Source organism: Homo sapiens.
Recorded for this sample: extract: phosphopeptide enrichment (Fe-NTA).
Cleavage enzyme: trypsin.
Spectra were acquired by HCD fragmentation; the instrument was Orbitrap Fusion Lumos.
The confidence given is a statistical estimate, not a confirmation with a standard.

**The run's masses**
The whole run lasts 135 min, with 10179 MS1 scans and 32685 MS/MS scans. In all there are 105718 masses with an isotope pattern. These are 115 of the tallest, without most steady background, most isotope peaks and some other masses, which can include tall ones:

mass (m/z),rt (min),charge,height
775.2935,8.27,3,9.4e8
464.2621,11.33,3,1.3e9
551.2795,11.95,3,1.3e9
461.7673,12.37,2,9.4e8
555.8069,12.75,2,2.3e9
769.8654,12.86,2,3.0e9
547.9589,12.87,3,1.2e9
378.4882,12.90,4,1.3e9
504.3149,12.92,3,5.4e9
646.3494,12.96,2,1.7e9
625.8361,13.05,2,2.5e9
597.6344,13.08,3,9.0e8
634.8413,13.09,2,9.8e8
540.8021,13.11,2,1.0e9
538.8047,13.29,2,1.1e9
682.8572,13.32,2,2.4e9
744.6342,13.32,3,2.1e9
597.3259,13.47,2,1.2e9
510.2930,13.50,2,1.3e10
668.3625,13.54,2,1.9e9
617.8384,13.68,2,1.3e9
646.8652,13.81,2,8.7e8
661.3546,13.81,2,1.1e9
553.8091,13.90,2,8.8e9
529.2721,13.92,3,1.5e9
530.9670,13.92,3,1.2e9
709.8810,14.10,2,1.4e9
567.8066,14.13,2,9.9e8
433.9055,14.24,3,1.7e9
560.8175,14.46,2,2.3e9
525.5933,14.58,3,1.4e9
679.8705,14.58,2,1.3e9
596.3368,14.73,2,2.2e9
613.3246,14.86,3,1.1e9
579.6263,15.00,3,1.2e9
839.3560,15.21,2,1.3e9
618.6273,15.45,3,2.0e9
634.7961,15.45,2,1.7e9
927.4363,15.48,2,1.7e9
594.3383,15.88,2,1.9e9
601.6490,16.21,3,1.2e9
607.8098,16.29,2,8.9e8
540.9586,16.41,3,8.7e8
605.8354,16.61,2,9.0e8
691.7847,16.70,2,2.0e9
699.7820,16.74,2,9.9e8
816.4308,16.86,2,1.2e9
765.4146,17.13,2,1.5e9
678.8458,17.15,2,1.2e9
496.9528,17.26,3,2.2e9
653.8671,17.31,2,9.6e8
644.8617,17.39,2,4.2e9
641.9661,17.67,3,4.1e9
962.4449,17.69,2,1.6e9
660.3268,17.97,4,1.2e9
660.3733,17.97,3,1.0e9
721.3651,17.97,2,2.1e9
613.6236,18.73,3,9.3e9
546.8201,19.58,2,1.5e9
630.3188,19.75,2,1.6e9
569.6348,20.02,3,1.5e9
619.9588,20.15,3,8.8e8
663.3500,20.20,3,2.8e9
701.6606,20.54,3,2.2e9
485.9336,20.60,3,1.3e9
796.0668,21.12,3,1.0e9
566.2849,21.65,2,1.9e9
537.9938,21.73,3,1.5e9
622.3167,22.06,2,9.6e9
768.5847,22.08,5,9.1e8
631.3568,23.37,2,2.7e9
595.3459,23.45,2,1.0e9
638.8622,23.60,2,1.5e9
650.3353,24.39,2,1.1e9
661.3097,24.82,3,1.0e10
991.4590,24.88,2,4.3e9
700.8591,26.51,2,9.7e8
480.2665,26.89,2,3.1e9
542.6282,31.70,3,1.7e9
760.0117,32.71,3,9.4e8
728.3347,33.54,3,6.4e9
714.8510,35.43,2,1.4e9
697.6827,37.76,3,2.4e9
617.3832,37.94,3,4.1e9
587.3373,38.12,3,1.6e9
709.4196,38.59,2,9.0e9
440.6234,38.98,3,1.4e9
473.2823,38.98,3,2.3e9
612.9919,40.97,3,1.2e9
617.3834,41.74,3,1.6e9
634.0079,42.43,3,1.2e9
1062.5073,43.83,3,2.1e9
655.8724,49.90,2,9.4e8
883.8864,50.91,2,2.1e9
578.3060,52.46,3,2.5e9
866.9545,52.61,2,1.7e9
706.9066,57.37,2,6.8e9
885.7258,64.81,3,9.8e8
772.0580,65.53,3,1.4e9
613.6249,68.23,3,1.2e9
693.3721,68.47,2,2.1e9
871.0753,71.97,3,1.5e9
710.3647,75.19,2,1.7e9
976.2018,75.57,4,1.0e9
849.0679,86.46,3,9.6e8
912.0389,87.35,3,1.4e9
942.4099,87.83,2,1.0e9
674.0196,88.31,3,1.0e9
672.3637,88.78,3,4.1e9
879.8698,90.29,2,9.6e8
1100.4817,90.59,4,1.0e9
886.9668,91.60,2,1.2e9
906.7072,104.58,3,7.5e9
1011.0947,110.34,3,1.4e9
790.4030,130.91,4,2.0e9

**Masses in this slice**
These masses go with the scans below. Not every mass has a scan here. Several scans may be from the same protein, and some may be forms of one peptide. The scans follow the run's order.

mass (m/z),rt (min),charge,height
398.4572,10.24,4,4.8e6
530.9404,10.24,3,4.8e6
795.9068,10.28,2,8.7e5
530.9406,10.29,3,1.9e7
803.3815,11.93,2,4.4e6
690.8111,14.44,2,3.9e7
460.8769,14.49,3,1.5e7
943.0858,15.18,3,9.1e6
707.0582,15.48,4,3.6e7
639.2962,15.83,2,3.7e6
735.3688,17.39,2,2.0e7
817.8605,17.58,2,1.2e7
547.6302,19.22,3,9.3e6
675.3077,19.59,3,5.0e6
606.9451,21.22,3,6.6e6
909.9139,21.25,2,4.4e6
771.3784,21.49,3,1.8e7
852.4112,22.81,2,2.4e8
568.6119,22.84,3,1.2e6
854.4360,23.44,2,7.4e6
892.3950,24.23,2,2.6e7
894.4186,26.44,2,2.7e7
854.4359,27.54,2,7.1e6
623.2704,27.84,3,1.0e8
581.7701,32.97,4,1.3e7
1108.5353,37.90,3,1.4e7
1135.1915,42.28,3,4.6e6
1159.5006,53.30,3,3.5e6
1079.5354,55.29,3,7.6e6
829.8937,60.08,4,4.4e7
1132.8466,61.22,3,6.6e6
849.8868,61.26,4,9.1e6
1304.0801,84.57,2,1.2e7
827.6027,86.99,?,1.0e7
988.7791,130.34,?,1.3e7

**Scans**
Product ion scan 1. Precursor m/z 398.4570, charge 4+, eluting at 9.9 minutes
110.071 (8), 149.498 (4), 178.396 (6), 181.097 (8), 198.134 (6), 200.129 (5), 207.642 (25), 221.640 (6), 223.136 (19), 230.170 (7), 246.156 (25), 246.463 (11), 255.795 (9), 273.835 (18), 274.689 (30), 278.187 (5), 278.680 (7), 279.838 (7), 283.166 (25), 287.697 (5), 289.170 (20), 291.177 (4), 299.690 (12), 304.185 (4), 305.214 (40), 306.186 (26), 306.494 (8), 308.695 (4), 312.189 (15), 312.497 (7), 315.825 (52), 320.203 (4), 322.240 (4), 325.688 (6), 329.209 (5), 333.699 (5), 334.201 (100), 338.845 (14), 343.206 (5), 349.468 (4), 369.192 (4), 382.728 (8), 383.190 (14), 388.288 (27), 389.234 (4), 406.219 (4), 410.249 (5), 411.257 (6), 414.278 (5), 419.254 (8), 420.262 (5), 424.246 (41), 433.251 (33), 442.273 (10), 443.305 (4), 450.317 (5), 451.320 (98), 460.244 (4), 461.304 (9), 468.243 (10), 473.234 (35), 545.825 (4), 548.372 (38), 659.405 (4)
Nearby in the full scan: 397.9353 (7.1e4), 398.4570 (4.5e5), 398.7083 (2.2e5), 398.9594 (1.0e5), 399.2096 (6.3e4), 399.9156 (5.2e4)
Best match: (+304.21)-HRS(+79.97)PT(+79.97)PK(+304.21), 0.99
Fragment matches:
| m/z | ion |
|---|---|
| 334.201 | b3-H3PO4++ |
| 451.320 | y1+ |
| 305.214 | tag ion |
| 548.372 | y2+ |
| 473.234 | b5-H3PO4++ |
| 274.689 | y2++ |
| 383.190 | b3++ |
| 299.690 | b2++ |
| 442.273 | b1+ |
| 255.795 | b3+++ |
| 382.728 | b4-H3PO4++ |
| 110.071 | imm H |
| 221.640 | b1++ |
| 414.278 | a1+ |
| 200.129 | b2+++ |
| 291.177 | b2-NH3++ |

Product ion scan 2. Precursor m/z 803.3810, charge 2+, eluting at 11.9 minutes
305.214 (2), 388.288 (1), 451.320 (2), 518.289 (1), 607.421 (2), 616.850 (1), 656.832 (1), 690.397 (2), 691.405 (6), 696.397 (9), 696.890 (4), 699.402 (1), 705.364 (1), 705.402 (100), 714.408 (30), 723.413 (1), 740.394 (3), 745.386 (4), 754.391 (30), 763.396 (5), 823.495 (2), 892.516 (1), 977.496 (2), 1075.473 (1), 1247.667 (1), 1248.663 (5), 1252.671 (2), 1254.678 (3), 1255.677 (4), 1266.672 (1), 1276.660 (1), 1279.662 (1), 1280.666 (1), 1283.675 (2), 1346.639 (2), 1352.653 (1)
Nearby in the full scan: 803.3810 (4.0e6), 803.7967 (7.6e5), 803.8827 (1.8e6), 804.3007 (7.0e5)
Best match: (+304.21)-S(+79.97)GSS(+79.97)SERK(+304.21), 0.60 / (+304.21)-SGS(+79.97)S(+79.97)SERK(+304.21), 0.30
The doubt is over which residue is modified.
Fragment matches for the first candidate:
| m/z | ion |
|---|---|
| 754.391 | prec-H3PO4++ |
| 823.495 | y4+ |
| 451.320 | y1+ |
| 607.421 | y2+ |
| 305.214 | tag ion |
| 518.289 | b3-H3PO4+ |
| 892.516 | y5-H3PO4+ |

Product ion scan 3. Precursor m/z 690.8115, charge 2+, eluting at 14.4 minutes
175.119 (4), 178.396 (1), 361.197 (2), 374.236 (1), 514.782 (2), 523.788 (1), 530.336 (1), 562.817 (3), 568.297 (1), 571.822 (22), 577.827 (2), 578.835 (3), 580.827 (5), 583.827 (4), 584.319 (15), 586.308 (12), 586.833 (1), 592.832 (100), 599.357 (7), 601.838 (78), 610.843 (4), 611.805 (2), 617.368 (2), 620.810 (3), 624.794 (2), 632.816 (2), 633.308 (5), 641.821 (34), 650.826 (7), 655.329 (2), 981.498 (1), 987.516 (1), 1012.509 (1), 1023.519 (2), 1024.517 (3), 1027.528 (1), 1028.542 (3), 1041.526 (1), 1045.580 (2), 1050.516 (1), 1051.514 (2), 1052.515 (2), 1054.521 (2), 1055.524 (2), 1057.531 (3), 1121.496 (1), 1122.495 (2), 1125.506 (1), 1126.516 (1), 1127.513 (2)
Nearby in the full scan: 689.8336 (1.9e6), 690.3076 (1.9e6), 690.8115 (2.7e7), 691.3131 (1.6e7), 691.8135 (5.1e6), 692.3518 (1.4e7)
Best match: (+304.21)-S(+79.97)RS(+79.97)PQWR, 0.99
Fragment matches:
| m/z | ion |
|---|---|
| 641.821 | prec-H3PO4++ |
| 586.308 | y4+ |
| 175.119 | y1+ |
| 655.329 | y5-H3PO4+ |
| 361.197 | y2+ |
| 530.336 | b2-H3PO4+ |
| 568.297 | y4-H2O+ |

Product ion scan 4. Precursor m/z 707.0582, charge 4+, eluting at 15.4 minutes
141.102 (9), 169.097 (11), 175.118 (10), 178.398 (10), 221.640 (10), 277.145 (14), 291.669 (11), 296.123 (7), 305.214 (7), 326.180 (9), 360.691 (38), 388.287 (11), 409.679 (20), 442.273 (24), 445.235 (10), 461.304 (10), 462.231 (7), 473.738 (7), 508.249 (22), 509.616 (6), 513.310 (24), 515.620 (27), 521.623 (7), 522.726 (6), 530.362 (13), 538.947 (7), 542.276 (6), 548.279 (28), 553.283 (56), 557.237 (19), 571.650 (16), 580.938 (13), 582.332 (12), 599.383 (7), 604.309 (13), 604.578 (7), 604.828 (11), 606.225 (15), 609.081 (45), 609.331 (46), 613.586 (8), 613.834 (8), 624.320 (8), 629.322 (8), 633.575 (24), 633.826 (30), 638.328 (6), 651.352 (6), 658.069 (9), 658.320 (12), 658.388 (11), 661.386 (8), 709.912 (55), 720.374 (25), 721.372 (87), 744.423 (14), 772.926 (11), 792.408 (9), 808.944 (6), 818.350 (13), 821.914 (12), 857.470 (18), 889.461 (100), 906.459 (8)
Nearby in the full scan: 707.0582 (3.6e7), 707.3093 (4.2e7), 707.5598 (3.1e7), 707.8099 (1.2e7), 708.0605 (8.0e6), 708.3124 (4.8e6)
Best match: (+304.21)-HAS(+79.97)S(+79.97)S(+79.97)PES(+79.97)PK(+304.21)PAPAPGSHR, 0.99
Fragment matches:
| m/z | ion |
|---|---|
| 889.461 | y9+ |
| 721.372 | y7+ |
| 553.283 | y5+ |
| 709.912 | y11++ |
| 513.310 | b2+ |
| 442.273 | b1+ |
| 857.470 | y14-H3PO4++ |
| 277.145 | y5++ |
| 744.423 | y12-H3PO4++ |
| 530.362 | int. PK(+304.21) |
| 582.332 | b3-H3PO4+ |
| 291.669 | b3-H3PO4++ |
| 169.097 | int. PA |
| 175.118 | y1+ |
| 445.235 | y9++ |
| 221.640 | b1++ |
| 792.408 | y8+ |
| 141.102 | int. PA-CO |
| 661.386 | y10++ |
| 906.459 | y14++ |
| 624.320 | y6+ |
| 305.214 | tag ion |
| 808.944 | y13-H3PO4++ |

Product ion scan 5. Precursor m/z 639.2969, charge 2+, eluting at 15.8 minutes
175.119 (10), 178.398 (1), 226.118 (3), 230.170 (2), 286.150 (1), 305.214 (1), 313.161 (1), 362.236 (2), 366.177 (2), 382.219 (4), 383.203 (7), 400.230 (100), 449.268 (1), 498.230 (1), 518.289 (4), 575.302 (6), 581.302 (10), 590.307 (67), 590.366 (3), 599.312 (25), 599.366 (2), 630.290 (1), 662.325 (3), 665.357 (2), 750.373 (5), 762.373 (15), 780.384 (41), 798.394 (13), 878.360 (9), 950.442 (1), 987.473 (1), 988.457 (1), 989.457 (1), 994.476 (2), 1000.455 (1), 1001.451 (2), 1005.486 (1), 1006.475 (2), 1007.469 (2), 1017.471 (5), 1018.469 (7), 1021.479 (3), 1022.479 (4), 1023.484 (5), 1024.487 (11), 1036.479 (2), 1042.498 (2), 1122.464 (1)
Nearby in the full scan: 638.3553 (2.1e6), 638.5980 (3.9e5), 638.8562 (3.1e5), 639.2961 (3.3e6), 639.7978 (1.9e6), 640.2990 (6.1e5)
Best match: (+304.21)-GSS(+79.97)FDPQR, 0.98
Fragment matches:
| m/z | ion |
|---|---|
| 400.230 | y3+ |
| 590.307 | prec-H3PO4++ |
| 780.384 | b5-H3PO4+ |
| 175.119 | y1+ |
| 878.360 | b5+ |
| 383.203 | y3-NH3+ |
| 518.289 | b3-H3PO4+ |
| 382.219 | y3-H2O+ |
| 662.325 | y5+ |
| 226.118 | int. PQ |
| 362.236 | b1+ |
| 665.357 | b4-H3PO4+ |
| 366.177 | y6-H3PO4++ |
| 449.268 | b2+ |
| 1005.486 | b7-H3PO4+ |
| 305.214 | tag ion |
| 286.150 | y2-NH3+ |
| 498.230 | y4-NH3+ |
| 630.290 | prec-H2O++ |

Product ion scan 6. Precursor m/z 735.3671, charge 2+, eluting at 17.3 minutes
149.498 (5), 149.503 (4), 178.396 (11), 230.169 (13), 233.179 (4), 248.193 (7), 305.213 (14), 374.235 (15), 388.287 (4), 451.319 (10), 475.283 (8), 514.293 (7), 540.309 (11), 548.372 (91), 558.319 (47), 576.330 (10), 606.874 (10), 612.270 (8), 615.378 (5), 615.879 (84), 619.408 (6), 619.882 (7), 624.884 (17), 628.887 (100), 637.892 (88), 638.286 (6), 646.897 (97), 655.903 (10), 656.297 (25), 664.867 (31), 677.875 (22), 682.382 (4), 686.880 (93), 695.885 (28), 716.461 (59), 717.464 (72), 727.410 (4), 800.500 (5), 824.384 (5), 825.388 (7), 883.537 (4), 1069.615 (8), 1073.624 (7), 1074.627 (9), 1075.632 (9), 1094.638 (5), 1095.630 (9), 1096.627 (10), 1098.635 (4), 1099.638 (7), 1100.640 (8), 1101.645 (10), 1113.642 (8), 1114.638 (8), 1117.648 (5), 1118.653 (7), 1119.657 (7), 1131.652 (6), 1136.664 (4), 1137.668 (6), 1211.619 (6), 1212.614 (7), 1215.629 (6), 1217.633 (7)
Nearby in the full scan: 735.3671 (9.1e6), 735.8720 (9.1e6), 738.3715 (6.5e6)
Best match: (+304.21)-S(+79.97)TT(+79.97)PAPK(+304.21), 0.90 / (+304.21)-ST(+79.97)T(+79.97)PAPK(+304.21), 0.10
The doubt is over which residue is modified.
Fragment matches for the first candidate:
| m/z | ion |
|---|---|
| 548.372 | y2+ |
| 716.461 | y4+ |
| 656.297 | b3-H3PO4+ |
| 305.213 | tag ion |
| 451.319 | y1+ |
| 475.283 | b2-H3PO4+ |
| 619.408 | y3+ |
| 824.384 | b5-H3PO4+ |

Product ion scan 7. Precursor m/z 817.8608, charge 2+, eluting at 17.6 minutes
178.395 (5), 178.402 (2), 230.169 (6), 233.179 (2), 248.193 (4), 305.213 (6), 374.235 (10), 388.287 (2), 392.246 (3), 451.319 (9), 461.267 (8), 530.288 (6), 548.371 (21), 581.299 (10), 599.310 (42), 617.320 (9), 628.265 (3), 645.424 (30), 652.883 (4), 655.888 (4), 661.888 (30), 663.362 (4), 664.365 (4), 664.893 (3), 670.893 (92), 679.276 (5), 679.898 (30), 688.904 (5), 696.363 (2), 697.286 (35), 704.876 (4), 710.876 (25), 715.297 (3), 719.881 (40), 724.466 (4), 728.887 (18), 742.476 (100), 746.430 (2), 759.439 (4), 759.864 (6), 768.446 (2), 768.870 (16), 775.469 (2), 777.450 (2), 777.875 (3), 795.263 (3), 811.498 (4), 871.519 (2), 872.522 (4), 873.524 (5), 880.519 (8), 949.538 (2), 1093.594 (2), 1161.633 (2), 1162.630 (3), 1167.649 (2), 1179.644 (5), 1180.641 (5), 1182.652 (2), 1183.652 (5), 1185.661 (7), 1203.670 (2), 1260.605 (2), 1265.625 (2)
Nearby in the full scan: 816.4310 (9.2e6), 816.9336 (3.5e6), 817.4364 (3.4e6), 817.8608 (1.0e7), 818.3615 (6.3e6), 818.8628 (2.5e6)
Best match: (+304.21)-SS(+79.97)S(+79.97)S(+79.97)PPPK(+304.21), 0.85 / (+304.21)-S(+79.97)SS(+79.97)S(+79.97)PPPK(+304.21), 0.15
The doubt is over which residue is modified.
Fragment matches for the first candidate:
| m/z | ion |
|---|---|
| 742.476 | y4+ |
| 645.424 | y3+ |
| 548.371 | y2+ |
| 768.870 | prec-H3PO4++ |
| 451.319 | y1+ |
| 461.267 | b2-H3PO4+ |
| 305.213 | tag ion |
| 811.498 | y5-H3PO4+ |
| 724.466 | y4-H2O+ |
| 628.265 | b3-H3PO4+ |
| 392.246 | b1+ |
| 795.263 | b4-H3PO4+ |

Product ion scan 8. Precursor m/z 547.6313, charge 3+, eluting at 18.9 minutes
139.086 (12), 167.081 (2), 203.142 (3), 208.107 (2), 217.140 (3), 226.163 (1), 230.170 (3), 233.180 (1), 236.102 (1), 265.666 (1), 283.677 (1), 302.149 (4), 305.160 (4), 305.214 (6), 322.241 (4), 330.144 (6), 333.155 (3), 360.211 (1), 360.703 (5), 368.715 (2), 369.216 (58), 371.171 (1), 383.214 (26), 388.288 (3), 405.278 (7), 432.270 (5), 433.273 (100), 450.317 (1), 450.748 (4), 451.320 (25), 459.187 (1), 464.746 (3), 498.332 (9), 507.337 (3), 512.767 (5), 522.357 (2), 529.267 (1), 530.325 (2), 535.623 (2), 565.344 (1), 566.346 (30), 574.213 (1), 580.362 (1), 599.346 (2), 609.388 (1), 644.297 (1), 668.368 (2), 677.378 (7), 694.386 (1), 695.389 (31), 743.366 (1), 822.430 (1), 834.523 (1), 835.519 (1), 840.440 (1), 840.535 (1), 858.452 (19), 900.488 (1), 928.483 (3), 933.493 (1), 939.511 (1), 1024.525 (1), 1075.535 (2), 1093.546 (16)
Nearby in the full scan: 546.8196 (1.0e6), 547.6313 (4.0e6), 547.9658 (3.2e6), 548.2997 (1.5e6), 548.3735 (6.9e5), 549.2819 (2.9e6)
Best match: (+304.21)-QPSS(-18.01)PYEDK(+304.21), 0.75 / (+304.21)-QPS(-18.01)SPYEDK(+304.21), 0.15
The doubt is over which residue is modified.
Fragment matches for the first candidate:
| m/z | ion |
|---|---|
| 433.273 | b1+ |
| 695.389 | y3+ |
| 566.346 | y2+ |
| 451.320 | y1+ |
| 858.452 | y4+ |
| 1093.546 | y7-H2O+ |
| 139.086 | int. S(-18.01)P-CO |
| 677.378 | y3-H2O+ |
| 405.278 | a1+ |
| 305.214 | tag ion |
| 330.144 | int. S(-18.01)PY |
| 512.767 | y6++ |
| 928.483 | b6-H2O+ |
| 530.325 | b2+ |
| 167.081 | int. S(-18.01)P |
| 1075.535 | b7+ |
| 599.346 | b3-H2O+ |
| 668.368 | b4-H2O+ |
| 459.187 | int. S(-18.01)PYE |
| 283.677 | y2++ |
| 840.440 | y4-H2O+ |
| 1024.525 | y6+ |
| 226.163 | y1++ |

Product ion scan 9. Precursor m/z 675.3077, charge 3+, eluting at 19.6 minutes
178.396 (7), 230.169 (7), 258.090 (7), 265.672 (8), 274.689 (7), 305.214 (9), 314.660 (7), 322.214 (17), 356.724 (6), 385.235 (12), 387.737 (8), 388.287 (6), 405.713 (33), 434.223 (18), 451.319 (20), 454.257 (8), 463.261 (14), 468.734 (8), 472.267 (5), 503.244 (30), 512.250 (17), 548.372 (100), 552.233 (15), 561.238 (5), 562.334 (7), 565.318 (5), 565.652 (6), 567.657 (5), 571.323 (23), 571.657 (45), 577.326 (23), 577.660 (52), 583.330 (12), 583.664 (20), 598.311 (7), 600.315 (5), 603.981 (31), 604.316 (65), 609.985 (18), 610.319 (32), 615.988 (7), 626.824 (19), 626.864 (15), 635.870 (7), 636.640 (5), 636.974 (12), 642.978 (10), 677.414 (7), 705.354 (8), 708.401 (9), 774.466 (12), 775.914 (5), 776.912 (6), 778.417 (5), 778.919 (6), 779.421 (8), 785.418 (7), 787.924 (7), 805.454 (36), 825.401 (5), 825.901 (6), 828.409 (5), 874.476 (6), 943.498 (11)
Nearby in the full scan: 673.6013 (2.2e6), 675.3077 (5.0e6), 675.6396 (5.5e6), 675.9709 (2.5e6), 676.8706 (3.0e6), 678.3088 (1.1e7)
Best match: (+304.21)-RS(+79.97)LS(+79.97)GSS(+79.97)PC(+57.02)PK(+304.21), 0.80 / (+304.21)-RS(+79.97)LS(+79.97)GS(+79.97)SPC(+57.02)PK(+304.21), 0.10
The doubt is over which residue is modified.
Fragment matches for the first candidate:
| m/z | ion |
|---|---|
| 548.372 | y2+ |
| 805.454 | y4+ |
| 405.713 | b4-H3PO4++ |
| 451.319 | y1+ |
| 434.223 | b5-H3PO4++ |
| 322.214 | b3-H3PO4++ |
| 305.214 | tag ion |
| 708.401 | y3+ |
| 265.672 | b2-H3PO4++ |
| 314.660 | b2++ |
| 274.689 | y2++ |
| 874.476 | y5-H3PO4+ |
| 561.238 | b7-H3PO4++ |
| 600.315 | a2+ |

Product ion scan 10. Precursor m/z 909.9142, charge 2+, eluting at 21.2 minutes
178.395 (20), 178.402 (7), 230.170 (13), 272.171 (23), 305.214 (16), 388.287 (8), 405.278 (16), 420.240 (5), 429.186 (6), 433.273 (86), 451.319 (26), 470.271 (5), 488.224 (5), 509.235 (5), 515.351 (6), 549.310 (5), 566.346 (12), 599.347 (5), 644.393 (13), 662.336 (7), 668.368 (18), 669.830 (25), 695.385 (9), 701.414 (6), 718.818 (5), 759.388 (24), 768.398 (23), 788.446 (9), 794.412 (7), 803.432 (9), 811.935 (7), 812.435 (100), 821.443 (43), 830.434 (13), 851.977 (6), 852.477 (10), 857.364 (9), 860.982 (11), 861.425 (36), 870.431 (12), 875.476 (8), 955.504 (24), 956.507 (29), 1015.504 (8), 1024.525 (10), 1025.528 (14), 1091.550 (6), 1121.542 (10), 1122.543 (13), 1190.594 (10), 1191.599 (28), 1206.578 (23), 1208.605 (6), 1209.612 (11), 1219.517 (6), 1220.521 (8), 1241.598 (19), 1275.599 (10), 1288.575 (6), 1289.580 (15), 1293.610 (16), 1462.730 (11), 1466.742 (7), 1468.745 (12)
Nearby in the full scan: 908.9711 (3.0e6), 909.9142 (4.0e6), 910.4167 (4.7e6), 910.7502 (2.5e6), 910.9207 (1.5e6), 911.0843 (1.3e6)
Best match: (+304.21)-QPS(+79.97)S(+79.97)PYEDK(+304.21), 0.99
Fragment matches:
| m/z | ion |
|---|---|
| 433.273 | b1+ |
| 956.507 | y5+ iso1 |
| 451.319 | y1+ |
| 955.504 | y5+ |
| 305.214 | tag ion |
| 405.278 | a1+ |
| 566.346 | y2+ |
| 1024.525 | y6-H3PO4+ |
| 695.385 | y3+ |
| 1288.575 | y8-H3PO4+ |
| 599.347 | b3-H3PO4+ |

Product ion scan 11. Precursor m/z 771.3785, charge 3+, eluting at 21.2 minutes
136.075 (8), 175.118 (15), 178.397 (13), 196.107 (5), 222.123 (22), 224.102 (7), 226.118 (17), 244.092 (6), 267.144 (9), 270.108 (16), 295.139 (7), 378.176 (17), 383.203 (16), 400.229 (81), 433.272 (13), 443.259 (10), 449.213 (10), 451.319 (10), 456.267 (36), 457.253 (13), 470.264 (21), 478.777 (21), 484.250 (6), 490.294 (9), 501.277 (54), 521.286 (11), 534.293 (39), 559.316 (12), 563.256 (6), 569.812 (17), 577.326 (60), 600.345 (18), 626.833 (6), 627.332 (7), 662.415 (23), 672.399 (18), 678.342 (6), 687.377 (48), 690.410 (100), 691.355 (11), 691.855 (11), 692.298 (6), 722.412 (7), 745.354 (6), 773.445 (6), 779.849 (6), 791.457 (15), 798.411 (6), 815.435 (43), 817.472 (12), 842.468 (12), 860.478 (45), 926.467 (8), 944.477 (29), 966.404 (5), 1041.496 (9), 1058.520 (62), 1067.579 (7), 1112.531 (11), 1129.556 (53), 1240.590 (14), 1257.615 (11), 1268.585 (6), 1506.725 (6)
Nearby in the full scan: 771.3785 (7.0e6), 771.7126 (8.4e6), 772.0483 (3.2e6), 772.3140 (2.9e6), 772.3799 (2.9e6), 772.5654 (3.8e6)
Best match: (+304.21)-QGSITS(+79.97)PQANEQSVTPQR, 0.98
Fragment matches:
| m/z | ion |
|---|---|
| 690.410 | b4+ |
| 400.229 | y3+ |
| 1058.520 | y9+ |
| 577.326 | b3+ |
| 501.277 | y4+ |
| 1129.556 | y10+ |
| 687.377 | y6+ |
| 860.478 | b6-H3PO4+ |
| 815.435 | y7+ |
| 944.477 | y8+ |
| 662.415 | a4+ |
| 672.399 | b4-H2O+ |
| 600.345 | y5+ |
| 226.118 | int. PQ |
| 383.203 | y3-NH3+ |
| 175.118 | y1+ |
| 791.457 | b5+ |
| 1240.590 | y11-NH3+ |
| 433.272 | b1+ |
| 559.316 | b3-H2O+ |
| 1257.615 | y11+ |
| 1112.531 | y10-NH3+ |
| 1041.496 | y9-NH3+ |
| 490.294 | b2+ |
| 926.467 | y8-H2O+ |
| 773.445 | b5-H2O+ |
| 798.411 | y7-NH3+ |
| 484.250 | y4-NH3+ |
| 244.092 | int. NE |

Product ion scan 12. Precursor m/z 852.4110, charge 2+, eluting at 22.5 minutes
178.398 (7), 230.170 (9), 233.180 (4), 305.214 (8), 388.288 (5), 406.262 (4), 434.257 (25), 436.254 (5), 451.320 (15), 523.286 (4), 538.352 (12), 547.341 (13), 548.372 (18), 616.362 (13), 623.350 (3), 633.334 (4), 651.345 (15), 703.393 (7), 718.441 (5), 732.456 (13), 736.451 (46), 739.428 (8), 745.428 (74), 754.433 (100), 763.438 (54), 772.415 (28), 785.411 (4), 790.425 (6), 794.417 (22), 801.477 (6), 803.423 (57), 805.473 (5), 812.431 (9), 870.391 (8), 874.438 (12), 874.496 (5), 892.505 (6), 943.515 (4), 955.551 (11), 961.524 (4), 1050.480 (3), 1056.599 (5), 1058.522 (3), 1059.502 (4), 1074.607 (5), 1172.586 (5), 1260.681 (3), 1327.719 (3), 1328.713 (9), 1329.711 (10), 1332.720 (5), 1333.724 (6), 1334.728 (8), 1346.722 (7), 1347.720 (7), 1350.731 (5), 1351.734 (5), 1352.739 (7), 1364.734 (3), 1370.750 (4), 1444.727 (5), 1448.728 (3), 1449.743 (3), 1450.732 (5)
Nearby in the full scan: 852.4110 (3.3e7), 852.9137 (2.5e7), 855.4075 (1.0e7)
Best match: (+304.21)-EIS(+79.97)SS(+79.97)PTSK(+304.21), 0.95
Fragment matches:
| m/z | ion |
|---|---|
| 803.423 | prec-H3PO4++ |
| 736.451 | y4+ |
| 434.257 | b1+ |
| 451.320 | y1+ |
| 616.362 | b3-H3PO4+ |
| 547.341 | b2+ |
| 538.352 | y2+ |
| 305.214 | tag ion |
| 870.391 | b5-H3PO4+ |
| 703.393 | b4-H3PO4+ |
| 892.505 | y6-H3PO4+ |
| 805.473 | y5-H3PO4+ |
| 718.441 | y4-H2O+ |
| 1172.586 | y8-H3PO4+ |
| 1059.502 | y7-H3PO4+ |
| 406.262 | a1+ |

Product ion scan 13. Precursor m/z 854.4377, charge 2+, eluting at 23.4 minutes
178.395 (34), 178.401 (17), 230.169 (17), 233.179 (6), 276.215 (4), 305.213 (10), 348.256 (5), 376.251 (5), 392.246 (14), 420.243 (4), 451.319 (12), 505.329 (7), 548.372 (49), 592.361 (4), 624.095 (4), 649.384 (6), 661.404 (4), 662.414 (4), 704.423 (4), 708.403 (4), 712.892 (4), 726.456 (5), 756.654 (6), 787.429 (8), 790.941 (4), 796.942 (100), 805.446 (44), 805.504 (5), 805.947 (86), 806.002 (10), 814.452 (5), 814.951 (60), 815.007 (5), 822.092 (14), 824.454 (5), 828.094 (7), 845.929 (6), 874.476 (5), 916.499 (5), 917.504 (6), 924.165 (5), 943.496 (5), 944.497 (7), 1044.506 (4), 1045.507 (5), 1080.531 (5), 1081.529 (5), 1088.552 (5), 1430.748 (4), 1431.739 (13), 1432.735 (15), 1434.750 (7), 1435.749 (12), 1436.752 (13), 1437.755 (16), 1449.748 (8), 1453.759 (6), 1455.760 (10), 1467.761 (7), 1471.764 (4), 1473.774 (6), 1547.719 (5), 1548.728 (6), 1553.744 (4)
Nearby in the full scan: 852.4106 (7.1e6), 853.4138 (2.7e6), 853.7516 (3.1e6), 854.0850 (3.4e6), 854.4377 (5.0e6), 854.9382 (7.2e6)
Best match: (+304.21)-SLSGSS(+79.97)PC(+57.02)PK(+304.21), 0.90 / (+304.21)-SLSGS(+79.97)SPC(+57.02)PK(+304.21), 0.10
The doubt is over which residue is modified.
Fragment matches for the first candidate:
| m/z | ion |
|---|---|
| 548.372 | y2+ |
| 392.246 | b1+ |
| 451.319 | y1+ |
| 305.213 | tag ion |
| 505.329 | b2+ |
| 649.384 | b4+ |
| 874.476 | y5-H3PO4+ |
| 592.361 | b3+ |
| 708.403 | y3+ |

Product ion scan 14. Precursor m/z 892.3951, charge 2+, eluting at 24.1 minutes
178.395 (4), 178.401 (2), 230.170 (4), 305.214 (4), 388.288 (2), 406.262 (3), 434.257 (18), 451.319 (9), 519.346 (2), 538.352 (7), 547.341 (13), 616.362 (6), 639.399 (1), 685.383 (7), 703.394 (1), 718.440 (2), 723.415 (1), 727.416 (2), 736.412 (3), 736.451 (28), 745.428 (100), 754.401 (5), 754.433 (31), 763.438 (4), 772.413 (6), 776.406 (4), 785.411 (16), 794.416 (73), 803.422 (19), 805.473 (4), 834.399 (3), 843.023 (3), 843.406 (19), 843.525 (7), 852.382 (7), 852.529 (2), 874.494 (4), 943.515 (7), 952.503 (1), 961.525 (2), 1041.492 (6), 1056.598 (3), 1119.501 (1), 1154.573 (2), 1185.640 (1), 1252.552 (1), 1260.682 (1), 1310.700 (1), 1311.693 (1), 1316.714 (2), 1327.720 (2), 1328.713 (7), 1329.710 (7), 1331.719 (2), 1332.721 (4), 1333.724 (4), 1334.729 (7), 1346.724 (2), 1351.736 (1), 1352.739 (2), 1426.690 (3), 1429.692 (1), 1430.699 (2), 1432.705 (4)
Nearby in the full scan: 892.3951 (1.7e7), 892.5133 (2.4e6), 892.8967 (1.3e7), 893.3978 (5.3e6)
Relative to scan 12, this peptide measures about 79.97 Da heavier. Shared peaks include scan 12's b1+, b2+, y1+, y2+ and y4+.
Best match: (+304.21)-EIS(+79.97)S(+79.97)S(+79.97)PTSK(+304.21), 0.99
Fragment matches:
| m/z | ion |
|---|---|
| 736.451 | y4+ |
| 843.406 | prec-H3PO4++ |
| 434.257 | b1+ |
| 547.341 | b2+ |
| 451.319 | y1+ |
| 538.352 | y2+ |
| 616.362 | b3-H3PO4+ |
| 305.214 | tag ion |
| 805.473 | y5-H3PO4+ |
| 406.262 | a1+ |
| 519.346 | a2+ |
| 718.440 | y4-H2O+ |
| 1252.552 | y8-H3PO4+ |
| 639.399 | y3+ |

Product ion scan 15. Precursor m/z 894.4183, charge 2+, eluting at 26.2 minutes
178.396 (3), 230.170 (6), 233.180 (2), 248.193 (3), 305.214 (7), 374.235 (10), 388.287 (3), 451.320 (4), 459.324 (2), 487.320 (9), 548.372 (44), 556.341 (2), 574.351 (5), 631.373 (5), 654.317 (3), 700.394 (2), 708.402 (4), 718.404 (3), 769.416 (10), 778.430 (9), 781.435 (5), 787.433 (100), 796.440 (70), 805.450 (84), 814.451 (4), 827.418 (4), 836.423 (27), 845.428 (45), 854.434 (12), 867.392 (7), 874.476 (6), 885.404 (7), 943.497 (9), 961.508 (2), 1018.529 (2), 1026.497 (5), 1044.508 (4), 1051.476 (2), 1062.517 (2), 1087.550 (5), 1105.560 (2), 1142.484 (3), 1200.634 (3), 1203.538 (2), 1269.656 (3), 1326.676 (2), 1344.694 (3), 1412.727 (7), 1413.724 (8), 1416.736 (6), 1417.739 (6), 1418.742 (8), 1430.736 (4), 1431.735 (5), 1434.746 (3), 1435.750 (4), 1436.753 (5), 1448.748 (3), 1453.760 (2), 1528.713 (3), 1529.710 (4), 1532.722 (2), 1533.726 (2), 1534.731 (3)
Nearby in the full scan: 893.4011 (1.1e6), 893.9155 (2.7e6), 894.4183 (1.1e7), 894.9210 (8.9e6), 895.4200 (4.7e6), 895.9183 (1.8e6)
Compared with scan 13, this peptide measures about 79.96 Da heavier. The peaks in common include scan 13's y1+, y2+ and y3+.
Best match: (+304.21)-S(+79.97)LSGSS(+79.97)PC(+57.02)PK(+304.21), 0.99
Fragment matches:
| m/z | ion |
|---|---|
| 805.450 | y4+ |
| 845.428 | prec-H3PO4++ |
| 548.372 | y2+ |
| 487.320 | b2-H3PO4+ |
| 885.404 | prec-H2O++ |
| 305.214 | tag ion |
| 874.476 | y5-H3PO4+ |
| 574.351 | b3-H3PO4+ |
| 631.373 | b4-H3PO4+ |
| 708.402 | y3+ |
| 451.320 | y1+ |
| 718.404 | b5-H3PO4+ |
| 1142.484 | b8-H3PO4+ |
| 654.317 | b3-H2O+ |
| 1105.560 | y8-H3PO4+ |
| 1203.538 | y8+ |
| 961.508 | y6-H3PO4+ |
| 1018.529 | y7-H3PO4+ |

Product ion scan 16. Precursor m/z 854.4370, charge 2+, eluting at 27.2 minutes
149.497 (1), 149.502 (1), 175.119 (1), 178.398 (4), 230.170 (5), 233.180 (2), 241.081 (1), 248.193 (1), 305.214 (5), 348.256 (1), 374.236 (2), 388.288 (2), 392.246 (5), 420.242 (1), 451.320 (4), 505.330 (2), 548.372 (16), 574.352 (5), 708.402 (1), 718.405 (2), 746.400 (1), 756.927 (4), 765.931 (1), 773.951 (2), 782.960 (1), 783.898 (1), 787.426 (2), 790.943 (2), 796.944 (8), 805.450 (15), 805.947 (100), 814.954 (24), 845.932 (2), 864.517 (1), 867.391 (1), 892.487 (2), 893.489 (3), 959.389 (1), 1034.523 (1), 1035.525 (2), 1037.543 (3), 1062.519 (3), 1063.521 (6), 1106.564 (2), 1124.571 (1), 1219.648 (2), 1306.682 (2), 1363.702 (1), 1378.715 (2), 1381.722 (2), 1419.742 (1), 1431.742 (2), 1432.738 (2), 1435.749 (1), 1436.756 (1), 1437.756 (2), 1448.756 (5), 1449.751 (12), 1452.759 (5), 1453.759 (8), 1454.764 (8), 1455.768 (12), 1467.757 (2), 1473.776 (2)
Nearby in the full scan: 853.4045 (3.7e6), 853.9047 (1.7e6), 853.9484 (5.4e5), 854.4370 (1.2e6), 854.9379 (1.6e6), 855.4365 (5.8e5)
Same precursor as scan 13, but 4 min later. A modification may sit on another residue here, which would move the fragments between the two sites. Shared peaks include scan 13's b1+, b2+, y1+, y2+ and y3+.
Best match: (+304.21)-SLS(+79.97)GSSPC(+57.02)PK(+304.21), 0.80 / (+304.21)-SLSGS(+79.97)SPC(+57.02)PK(+304.21), 0.15
The doubt is over which residue is modified.
Fragment matches for the first candidate:
| m/z | ion |
|---|---|
| 548.372 | y2+ |
| 805.450 | y4+ |
| 305.214 | tag ion |
| 392.246 | b1+ |
| 574.352 | b3-H3PO4+ |
| 451.320 | y1+ |
| 1062.519 | b8-H3PO4+ |
| 892.487 | y5+ |
| 505.330 | b2+ |
| 718.405 | b5-H3PO4+ |
| 708.402 | y3+ |

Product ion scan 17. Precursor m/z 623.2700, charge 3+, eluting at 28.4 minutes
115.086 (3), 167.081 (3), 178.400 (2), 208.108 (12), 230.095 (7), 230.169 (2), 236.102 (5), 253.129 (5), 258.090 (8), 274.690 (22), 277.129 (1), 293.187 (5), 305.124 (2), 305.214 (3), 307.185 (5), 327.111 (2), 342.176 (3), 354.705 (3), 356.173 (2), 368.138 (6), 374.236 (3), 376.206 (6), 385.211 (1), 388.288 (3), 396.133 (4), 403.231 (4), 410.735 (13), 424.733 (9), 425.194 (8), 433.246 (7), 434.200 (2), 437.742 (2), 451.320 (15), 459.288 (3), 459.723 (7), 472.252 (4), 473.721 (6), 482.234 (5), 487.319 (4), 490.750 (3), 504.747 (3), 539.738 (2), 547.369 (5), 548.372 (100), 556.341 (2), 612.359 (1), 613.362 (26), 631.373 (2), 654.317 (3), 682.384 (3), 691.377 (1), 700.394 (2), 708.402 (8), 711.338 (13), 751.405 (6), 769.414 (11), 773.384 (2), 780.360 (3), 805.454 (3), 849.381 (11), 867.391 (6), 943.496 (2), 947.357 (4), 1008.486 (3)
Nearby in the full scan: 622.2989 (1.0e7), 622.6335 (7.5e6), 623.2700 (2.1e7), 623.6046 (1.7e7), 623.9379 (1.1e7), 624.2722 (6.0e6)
Against scan 15, the neutral mass is about 79.97 Da heavier. Recurring here: that scan's y1+, y2+, y3+ and y4+.
Best match: (+304.21)-S(+79.97)LS(+79.97)GSS(+79.97)PC(+57.02)PK(+304.21), 0.80 / (+304.21)-S(+79.97)LSGS(+79.97)S(+79.97)PC(+57.02)PK(+304.21), 0.15
The doubt is over which residue is modified.
Fragment matches for the first candidate:
| m/z | ion |
|---|---|
| 548.372 | y2+ |
| 274.690 | y2++ |
| 451.320 | y1+ |
| 711.338 | b4-H3PO4+ |
| 258.090 | int. PC(+57.02) |
| 708.402 | y3+ |
| 230.095 | int. PC(+57.02)-CO |
| 403.231 | y4++ |
| 487.319 | b2-H3PO4+ |
| 305.214 | tag ion |
| 354.705 | y3++ |
| 654.317 | b3-H3PO4+ |
| 805.454 | y4+ |
| 437.742 | y5-H3PO4++ |
| 691.377 | y3-NH3+ |

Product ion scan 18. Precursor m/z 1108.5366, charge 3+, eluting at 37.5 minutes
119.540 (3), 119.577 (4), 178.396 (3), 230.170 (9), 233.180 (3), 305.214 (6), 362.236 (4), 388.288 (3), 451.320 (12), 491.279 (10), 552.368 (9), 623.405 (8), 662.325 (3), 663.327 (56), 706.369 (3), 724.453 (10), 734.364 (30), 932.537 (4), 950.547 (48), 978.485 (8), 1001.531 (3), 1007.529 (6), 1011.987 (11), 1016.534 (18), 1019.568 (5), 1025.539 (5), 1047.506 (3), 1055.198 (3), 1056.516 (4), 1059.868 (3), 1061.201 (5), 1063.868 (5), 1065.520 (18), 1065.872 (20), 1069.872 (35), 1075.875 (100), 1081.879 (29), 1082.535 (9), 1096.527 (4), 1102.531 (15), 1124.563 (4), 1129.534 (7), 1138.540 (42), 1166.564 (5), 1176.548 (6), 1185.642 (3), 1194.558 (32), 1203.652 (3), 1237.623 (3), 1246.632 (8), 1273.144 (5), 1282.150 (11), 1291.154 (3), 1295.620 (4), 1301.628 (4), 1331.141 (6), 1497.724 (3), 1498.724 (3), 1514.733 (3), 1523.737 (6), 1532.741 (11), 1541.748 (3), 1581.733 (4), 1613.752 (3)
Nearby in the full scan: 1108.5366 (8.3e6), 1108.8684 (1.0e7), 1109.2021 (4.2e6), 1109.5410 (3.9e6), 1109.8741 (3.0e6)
Best match: (+304.21)-GEGDAPFSEPGTTSTQRPSS(+79.97)PETATK(+304.21), 0.98
Fragment matches:
| m/z | ion |
|---|---|
| 1075.875 | prec-H3PO4+++ |
| 663.327 | b4+ |
| 950.547 | y6+ |
| 1138.540 | b20-H3PO4++ |
| 1194.558 | b9+ |
| 734.364 | b5+ |
| 1065.520 | b8+ |
| 1016.534 | y17-H3PO4++ |
| 1102.531 | prec-H2O+++ |
| 451.320 | y1+ |
| 1011.987 | b17++ |
| 1282.150 | y22-H3PO4++ |
| 724.453 | y4+ |
| 491.279 | b2+ |
| 552.368 | y2+ |
| 978.485 | b7+ |
| 1246.632 | y21-H3PO4++ |
| 623.405 | y3+ |
| 1331.141 | y22++ |
| 305.214 | tag ion |
| 1176.548 | b9-H2O+ |
| 1166.564 | a9+ |
| 1019.568 | y7-H3PO4+ |
| 362.236 | b1+ |
| 1056.516 | y17-H2O++ |
| 1295.620 | y21++ |
| 1124.563 | y19-H3PO4++ |
| 932.537 | y6-H2O+ |
| 1301.628 | y9+ |
| 706.369 | a5+ |
| 1203.652 | y9-H3PO4+ |
| 1047.506 | b8-H2O+ |

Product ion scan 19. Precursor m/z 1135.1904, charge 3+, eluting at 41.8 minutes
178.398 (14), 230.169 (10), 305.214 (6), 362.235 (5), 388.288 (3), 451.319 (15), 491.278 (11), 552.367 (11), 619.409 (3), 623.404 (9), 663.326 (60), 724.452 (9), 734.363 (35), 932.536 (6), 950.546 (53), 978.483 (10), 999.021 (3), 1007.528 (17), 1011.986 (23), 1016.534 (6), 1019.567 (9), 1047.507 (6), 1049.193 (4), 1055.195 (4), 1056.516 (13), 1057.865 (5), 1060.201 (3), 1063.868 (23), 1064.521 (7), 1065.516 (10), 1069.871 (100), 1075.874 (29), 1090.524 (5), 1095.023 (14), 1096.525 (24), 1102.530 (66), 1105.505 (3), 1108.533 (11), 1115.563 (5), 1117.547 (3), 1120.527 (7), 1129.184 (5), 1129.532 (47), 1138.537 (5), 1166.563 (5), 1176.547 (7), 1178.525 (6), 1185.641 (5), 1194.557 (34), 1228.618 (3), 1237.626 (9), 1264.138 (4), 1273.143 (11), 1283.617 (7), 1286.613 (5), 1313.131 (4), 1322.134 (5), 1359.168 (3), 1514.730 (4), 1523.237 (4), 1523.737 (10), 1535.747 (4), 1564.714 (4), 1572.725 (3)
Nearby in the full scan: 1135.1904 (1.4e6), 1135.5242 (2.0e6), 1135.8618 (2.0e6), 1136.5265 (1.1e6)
Compared with scan 18, the neutral mass is about 79.96 Da heavier. Shared peaks include scan 18's b8+, b9+, b17++, y1+, y2+, y3+, y4+ and y6+.
Best match: (+304.21)-GEGDAPFSEPGTTSTQRPS(+79.97)S(+79.97)PETATK(+304.21), 0.95
Fragment matches:
| m/z | ion |
|---|---|
| 1102.530 | prec-H3PO4+++ |
| 663.326 | b4+ |
| 950.546 | y6+ |
| 734.363 | b5+ |
| 1194.557 | b9+ |
| 1011.986 | b17++ |
| 451.319 | y1+ |
| 1095.023 | b19-H3PO4++ |
| 1056.516 | y17-H3PO4++ |
| 491.278 | b2+ |
| 552.367 | y2+ |
| 1065.516 | b8+ |
| 978.483 | b7+ |
| 1019.567 | y7-H3PO4+ |
| 724.452 | y4+ |
| 623.404 | y3+ |
| 1176.547 | b9-H2O+ |
| 1283.617 | y9-H3PO4+ |
| 305.214 | tag ion |
| 1047.507 | b8-H2O+ |
| 932.536 | y6-H2O+ |
| 1178.525 | b20-H3PO4++ |
| 1322.134 | y22-H3PO4++ |
| 1129.184 | prec-H2O+++ |
| 362.235 | b1+ |
| 1286.613 | y21-H3PO4++ |
| 1166.563 | a9+ |
| 1105.505 | y17++ |
| 1117.547 | y7+ |

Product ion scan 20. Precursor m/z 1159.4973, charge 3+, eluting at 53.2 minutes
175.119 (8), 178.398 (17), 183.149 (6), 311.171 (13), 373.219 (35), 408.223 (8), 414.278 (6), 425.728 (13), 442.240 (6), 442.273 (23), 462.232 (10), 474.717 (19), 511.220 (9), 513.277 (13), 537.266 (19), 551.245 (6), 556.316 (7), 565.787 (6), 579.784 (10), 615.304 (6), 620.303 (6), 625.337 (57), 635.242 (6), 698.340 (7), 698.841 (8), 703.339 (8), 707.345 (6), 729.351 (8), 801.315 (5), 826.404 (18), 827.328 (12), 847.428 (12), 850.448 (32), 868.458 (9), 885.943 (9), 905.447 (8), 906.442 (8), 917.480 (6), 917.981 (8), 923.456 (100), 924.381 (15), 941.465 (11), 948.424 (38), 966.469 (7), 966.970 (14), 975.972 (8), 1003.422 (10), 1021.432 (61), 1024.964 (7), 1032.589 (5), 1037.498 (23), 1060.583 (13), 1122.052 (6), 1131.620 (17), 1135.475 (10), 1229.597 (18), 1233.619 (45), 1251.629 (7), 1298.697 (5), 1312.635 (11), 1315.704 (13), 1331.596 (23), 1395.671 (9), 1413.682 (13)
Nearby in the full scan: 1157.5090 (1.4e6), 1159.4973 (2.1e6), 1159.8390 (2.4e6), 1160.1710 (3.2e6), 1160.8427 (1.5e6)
Best match: (+304.21)-HGGS(+79.97)PQPLATT(+79.97)PLS(+79.97)QEPVNPPSEAS(+79.97)PTR, 0.75 / (+304.21)-HGGS(+79.97)PQPLAT(+79.97)TPLS(+79.97)QEPVNPPSEAS(+79.97)PTR, 0.25
The doubt is over which residue is modified.
Fragment matches for the first candidate:
| m/z | ion |
|---|---|
| 923.456 | y9-H3PO4+ |
| 1021.432 | y9+ |
| 625.337 | b4-H3PO4+ |
| 1233.619 | y12-H3PO4+ |
| 948.424 | b6+ |
| 373.219 | y3+ |
| 850.448 | b6-H3PO4+ |
| 1037.498 | y10-H3PO4+ |
| 1331.596 | y12+ |
| 442.273 | b1+ |
| 474.717 | b6++ |
| 826.404 | y8-H3PO4+ |
| 1229.597 | b9+ |
| 1131.620 | b9-H3PO4+ |
| 924.381 | y8+ |
| 1060.583 | b8-H3PO4+ |
| 311.171 | int. PVN |
| 1413.682 | b11-H3PO4+ |
| 513.277 | y5-H3PO4+ |
| 425.728 | b6-H3PO4++ |
| 827.328 | y7+ |
| 1312.635 | b10-H2O+ |
| 462.232 | y9-H3PO4++ |
| 579.784 | b8++ |
| 1003.422 | y9-H2O+ |
| 1135.475 | y10+ |
| 511.220 | y9++ |
| 729.351 | y7-H3PO4+ |
| 175.119 | y1+ |
| 408.223 | int. PVNP |
| 556.316 | b3+ |
| 615.304 | b9++ |
| 635.242 | int. PLS(+79.97)QE |
| 707.345 | b11-H3PO4++ |
| 442.240 | y4-H3PO4+ |
| 414.278 | a1+ |

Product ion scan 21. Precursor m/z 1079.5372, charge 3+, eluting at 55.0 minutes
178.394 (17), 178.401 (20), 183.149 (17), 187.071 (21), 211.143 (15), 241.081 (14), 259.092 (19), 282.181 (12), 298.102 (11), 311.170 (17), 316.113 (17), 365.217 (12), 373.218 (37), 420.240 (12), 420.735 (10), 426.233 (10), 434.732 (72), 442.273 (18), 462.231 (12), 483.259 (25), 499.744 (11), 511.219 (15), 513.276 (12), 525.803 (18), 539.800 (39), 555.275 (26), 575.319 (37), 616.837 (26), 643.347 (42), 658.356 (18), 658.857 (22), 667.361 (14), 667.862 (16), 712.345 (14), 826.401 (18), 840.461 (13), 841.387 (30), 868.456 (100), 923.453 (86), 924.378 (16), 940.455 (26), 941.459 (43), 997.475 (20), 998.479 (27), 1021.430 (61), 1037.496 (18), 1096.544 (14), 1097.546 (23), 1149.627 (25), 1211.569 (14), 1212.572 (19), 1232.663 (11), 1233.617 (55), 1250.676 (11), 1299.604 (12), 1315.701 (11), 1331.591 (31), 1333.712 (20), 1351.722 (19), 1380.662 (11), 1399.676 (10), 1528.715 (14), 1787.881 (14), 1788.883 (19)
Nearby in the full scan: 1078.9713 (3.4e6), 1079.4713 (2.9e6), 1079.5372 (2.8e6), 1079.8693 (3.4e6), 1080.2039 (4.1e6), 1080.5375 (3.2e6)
Best match: (+304.21)-HGGSPQPLATTPLSQEPVNPPSEAS(+79.97)PTR, 0.99
Fragment matches:
| m/z | ion |
|---|---|
| 868.456 | b6+ |
| 923.453 | y9-H3PO4+ |
| 434.732 | b6++ |
| 1021.430 | y9+ |
| 1233.617 | y12-H3PO4+ |
| 643.347 | b4+ |
| 539.800 | b8++ |
| 373.218 | y3+ |
| 575.319 | b9++ |
| 1331.591 | y12+ |
| 555.275 | int. PLSQE |
| 616.837 | b10-H2O++ |
| 483.259 | b7++ |
| 1149.627 | b9+ |
| 1333.712 | b11-H2O+ |
| 1788.883 | y17-H3PO4+ iso1 |
| 1351.722 | b11+ |
| 442.273 | b1+ |
| 826.401 | y8-H3PO4+ |
| 1037.496 | y10-H3PO4+ |
| 311.170 | int. PVN |
| 183.149 | int. PL-CO |
| 924.378 | y8+ |
| 667.862 | b11-H2O++ iso1 |
| 511.219 | y9++ |
| 211.143 | int. PL |
| 667.361 | b11-H2O++ |
| 1787.881 | y17-H3PO4+ |
| 840.461 | a6+ |
| 282.181 | int. PLA |
| 513.276 | y5-H3PO4+ |
| 462.231 | y9-H3PO4++ |
| 1232.663 | b10-H2O+ |
| 1250.676 | b10+ |
| 426.233 | int. PLSQ |

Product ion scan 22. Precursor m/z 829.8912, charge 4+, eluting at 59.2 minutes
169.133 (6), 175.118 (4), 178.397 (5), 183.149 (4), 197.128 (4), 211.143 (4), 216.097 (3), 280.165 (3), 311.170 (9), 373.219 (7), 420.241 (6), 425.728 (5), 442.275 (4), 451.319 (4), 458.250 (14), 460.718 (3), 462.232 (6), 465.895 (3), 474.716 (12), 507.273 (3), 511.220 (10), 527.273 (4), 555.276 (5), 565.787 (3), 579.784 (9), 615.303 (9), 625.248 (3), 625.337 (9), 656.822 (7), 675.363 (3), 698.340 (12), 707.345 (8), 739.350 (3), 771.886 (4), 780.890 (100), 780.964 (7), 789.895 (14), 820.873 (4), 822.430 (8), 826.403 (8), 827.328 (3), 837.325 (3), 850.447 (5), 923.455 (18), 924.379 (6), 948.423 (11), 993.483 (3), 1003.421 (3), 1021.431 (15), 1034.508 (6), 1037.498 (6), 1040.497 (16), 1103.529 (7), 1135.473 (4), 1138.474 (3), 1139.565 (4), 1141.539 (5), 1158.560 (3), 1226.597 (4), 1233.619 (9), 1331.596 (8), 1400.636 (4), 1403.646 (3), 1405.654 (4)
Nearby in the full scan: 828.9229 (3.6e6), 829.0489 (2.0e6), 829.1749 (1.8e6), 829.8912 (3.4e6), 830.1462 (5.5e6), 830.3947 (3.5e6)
Relative to scan 21, the neutral mass is about 79.95 Da heavier. The peaks in common include scan 21's b1+, y3+, y8+, y9+, y9++ and y12+. Moved by the same mass, divided by the ion's charge: that scan's b6+ to 948.423, b6++ to 474.716, b8++ to 579.784, b9++ to 615.303.
Best match: (+304.21)-HGGS(+79.97)PQPLATTPLSQEPVNPPSEAS(+79.97)PTR, 0.75 / (+304.21)-HGGS(+79.97)PQPLATTPLSQEPVNPPS(+79.97)EASPTR, 0.15
The doubt is over which residue is modified.
Fragment matches for the first candidate:
| m/z | ion |
|---|---|
| 923.455 | y9-H3PO4+ |
| 1021.431 | y9+ |
| 474.716 | b6++ |
| 948.423 | b6+ |
| 511.220 | y9++ |
| 615.303 | b9++ |
| 311.170 | int. PVN |
| 625.337 | b4-H3PO4+ |
| 1233.619 | y12-H3PO4+ |
| 579.784 | b8++ |
| 826.403 | y8-H3PO4+ |
| 707.345 | b11-H2O++ |
| 1331.596 | y12+ |
| 373.219 | y3+ |
| 656.822 | b10-H2O++ |
| 924.379 | y8+ |
| 462.232 | y9-H3PO4++ |
| 169.133 | int. PV-CO |
| 1037.498 | y10-H3PO4+ |
| 555.276 | int. PLSQE |
| 1141.539 | b8-NH3+ |
| 850.447 | b6-H3PO4+ |
| 425.728 | b6-H3PO4++ |
| 442.275 | b1+ |
| 1135.473 | y10+ |
| 175.118 | y1+ |
| 1400.636 | y26-H2O++ |
| 183.149 | int. PL-CO |
| 1139.565 | b19-H2O++ |
| 211.143 | int. PL |
| 197.128 | int. PV |
| 216.097 | int. SQ |
| 827.328 | y7+ |
| 1158.560 | b8+ |
| 993.483 | b16++ |
| 1003.421 | y9-H2O+ |

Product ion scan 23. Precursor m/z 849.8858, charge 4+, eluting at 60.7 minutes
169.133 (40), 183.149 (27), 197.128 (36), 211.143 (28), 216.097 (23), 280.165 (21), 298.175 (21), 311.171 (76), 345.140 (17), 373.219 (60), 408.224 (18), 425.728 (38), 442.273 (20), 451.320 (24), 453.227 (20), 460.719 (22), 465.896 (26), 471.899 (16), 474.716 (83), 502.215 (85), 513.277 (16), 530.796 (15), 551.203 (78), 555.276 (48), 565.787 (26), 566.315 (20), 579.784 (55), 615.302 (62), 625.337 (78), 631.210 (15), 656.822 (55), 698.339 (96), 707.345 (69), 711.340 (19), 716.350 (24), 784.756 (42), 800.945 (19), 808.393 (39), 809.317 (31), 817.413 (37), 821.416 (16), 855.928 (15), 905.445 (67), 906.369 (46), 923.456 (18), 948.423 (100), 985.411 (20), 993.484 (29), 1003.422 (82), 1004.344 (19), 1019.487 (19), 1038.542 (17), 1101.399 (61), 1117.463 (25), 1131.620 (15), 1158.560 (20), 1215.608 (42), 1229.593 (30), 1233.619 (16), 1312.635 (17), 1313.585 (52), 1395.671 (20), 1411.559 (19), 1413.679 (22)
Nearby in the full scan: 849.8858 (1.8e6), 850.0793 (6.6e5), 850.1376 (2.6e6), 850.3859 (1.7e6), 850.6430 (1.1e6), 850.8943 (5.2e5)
Best match: (+304.21)-HGGS(+79.97)PQPLATTPLSQEPVNPPS(+79.97)EAS(+79.97)PTR, 0.95
Fragment matches:
| m/z | ion |
|---|---|
| 948.423 | b6+ |
| 502.215 | y9-H3PO4++ |
| 474.716 | b6++ |
| 1003.422 | y9-H3PO4+ |
| 551.203 | y9++ |
| 625.337 | b4-H3PO4+ |
| 311.171 | int. PVN |
| 707.345 | b11-H2O++ |
| 615.302 | b9++ |
| 1101.399 | y9+ |
| 373.219 | y3+ |
| 656.822 | b10-H2O++ |
| 579.784 | b8++ |
| 1313.585 | y12-H3PO4+ |
| 555.276 | int. PLSQE |
| 906.369 | y8-H3PO4+ |
| 169.133 | int. PV-CO |
| 425.728 | b6-H3PO4++ |
| 197.128 | int. PV |
| 809.317 | y7-H3PO4+ |
| 1229.593 | b9+ |
| 993.484 | b16++ |
| 211.143 | int. PL |
| 183.149 | int. PL-CO |
| 1117.463 | y10-H3PO4+ |
| 716.350 | b11++ |
| 216.097 | int. SQ |
| 1413.679 | b11-H2O+ |
| 280.165 | int. PLS-H2O |
| 298.175 | int. PLS |
| 1158.560 | b8+ |
| 442.273 | b1+ |
| 566.315 | b9-H3PO4++ |
| 1411.559 | y12+ |
| 1004.344 | y8+ |
| 408.224 | int. PVNP |
| 345.140 | int. SQE |
| 1312.635 | b10-H2O+ |
| 513.277 | y5-H3PO4+ |
| 821.416 | b13++ |
| 855.928 | b14-H2O++ |
| 1131.620 | b9-H3PO4+ |
| 530.796 | b8-H3PO4++ |

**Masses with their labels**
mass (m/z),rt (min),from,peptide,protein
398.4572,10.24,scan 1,(+304.21)-HRS(+79.97)PT(+79.97)PK(+304.21),SRRM2
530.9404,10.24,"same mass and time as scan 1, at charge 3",(+304.21)-HRS(+79.97)PT(+79.97)PK(+304.21),SRRM2
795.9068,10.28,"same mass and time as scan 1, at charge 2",(+304.21)-HRS(+79.97)PT(+79.97)PK(+304.21),SRRM2
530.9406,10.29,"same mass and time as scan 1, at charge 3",(+304.21)-HRS(+79.97)PT(+79.97)PK(+304.21),SRRM2
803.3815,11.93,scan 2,(+304.21)-S(+79.97)GSS(+79.97)SERK(+304.21) (site uncertain),SRRM2
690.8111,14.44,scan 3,(+304.21)-S(+79.97)RS(+79.97)PQWR,SRRM2
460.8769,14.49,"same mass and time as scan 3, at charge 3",(+304.21)-S(+79.97)RS(+79.97)PQWR,SRRM2
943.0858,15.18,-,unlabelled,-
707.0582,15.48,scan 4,(+304.21)-HAS(+79.97)S(+79.97)S(+79.97)PES(+79.97)PK(+304.21)PAPAPGSHR,SRRM2
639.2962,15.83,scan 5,(+304.21)-GSS(+79.97)FDPQR,SRRM2
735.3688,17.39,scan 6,(+304.21)-S(+79.97)TT(+79.97)PAPK(+304.21) (site uncertain),SRRM2
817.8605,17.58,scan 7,(+304.21)-SS(+79.97)S(+79.97)S(+79.97)PPPK(+304.21) (site uncertain),SRRM2
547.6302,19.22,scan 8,(+304.21)-QPSS(-18.01)PYEDK(+304.21) (site uncertain),SRRM2
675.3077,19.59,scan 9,(+304.21)-RS(+79.97)LS(+79.97)GSS(+79.97)PC(+57.02)PK(+304.21) (site uncertain),SRRM2
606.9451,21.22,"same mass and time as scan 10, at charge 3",(+304.21)-QPS(+79.97)S(+79.97)PYEDK(+304.21),SRRM2
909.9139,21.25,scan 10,(+304.21)-QPS(+79.97)S(+79.97)PYEDK(+304.21),SRRM2
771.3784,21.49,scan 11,(+304.21)-QGSITS(+79.97)PQANEQSVTPQR,SRRM2
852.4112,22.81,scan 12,(+304.21)-EIS(+79.97)SS(+79.97)PTSK(+304.21),SRRM2
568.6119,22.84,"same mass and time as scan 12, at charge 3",(+304.21)-EIS(+79.97)SS(+79.97)PTSK(+304.21),SRRM2
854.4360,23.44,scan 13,(+304.21)-SLSGSS(+79.97)PC(+57.02)PK(+304.21) (site uncertain),SRRM2
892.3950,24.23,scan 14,(+304.21)-EIS(+79.97)S(+79.97)S(+79.97)PTSK(+304.21),SRRM2
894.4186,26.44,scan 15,(+304.21)-S(+79.97)LSGSS(+79.97)PC(+57.02)PK(+304.21),SRRM2
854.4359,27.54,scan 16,(+304.21)-SLS(+79.97)GSSPC(+57.02)PK(+304.21) (site uncertain),SRRM2
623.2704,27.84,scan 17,(+304.21)-S(+79.97)LS(+79.97)GSS(+79.97)PC(+57.02)PK(+304.21) (site uncertain),SRRM2
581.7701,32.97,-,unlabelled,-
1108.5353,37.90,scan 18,(+304.21)-GEGDAPFSEPGTTSTQRPSS(+79.97)PETATK(+304.21),SRRM2
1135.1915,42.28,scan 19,(+304.21)-GEGDAPFSEPGTTSTQRPS(+79.97)S(+79.97)PETATK(+304.21),SRRM2
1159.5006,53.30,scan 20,(+304.21)-HGGS(+79.97)PQPLATT(+79.97)PLS(+79.97)QEPVNPPSEAS(+79.97)PTR (site uncertain),SRRM2
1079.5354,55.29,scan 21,(+304.21)-HGGSPQPLATTPLSQEPVNPPSEAS(+79.97)PTR,SRRM2
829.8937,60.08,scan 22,(+304.21)-HGGS(+79.97)PQPLATTPLSQEPVNPPSEAS(+79.97)PTR (site uncertain),SRRM2
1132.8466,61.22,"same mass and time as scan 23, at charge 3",(+304.21)-HGGS(+79.97)PQPLATTPLSQEPVNPPS(+79.97)EAS(+79.97)PTR,SRRM2
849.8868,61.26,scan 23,(+304.21)-HGGS(+79.97)PQPLATTPLSQEPVNPPS(+79.97)EAS(+79.97)PTR,SRRM2
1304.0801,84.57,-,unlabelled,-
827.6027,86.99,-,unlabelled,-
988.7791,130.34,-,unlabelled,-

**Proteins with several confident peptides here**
- Scans 1, 2, 3, 4, 5, 6, 7, 8, 9, 10, 11, 12, 13, 14, 15, 16, 17, 18, 19, 20, 21, 22 and 23: 14 peptides of Serine/arginine repetitive matrix protein 2 (SRRM2, Q9UQ35). These scans cover residues 148-155, 229-235, 250-256, 304-338, 374-401, 433-460, 508-514, 724-731, 777-787, 817-824 and 852-869 of its 2752 residues.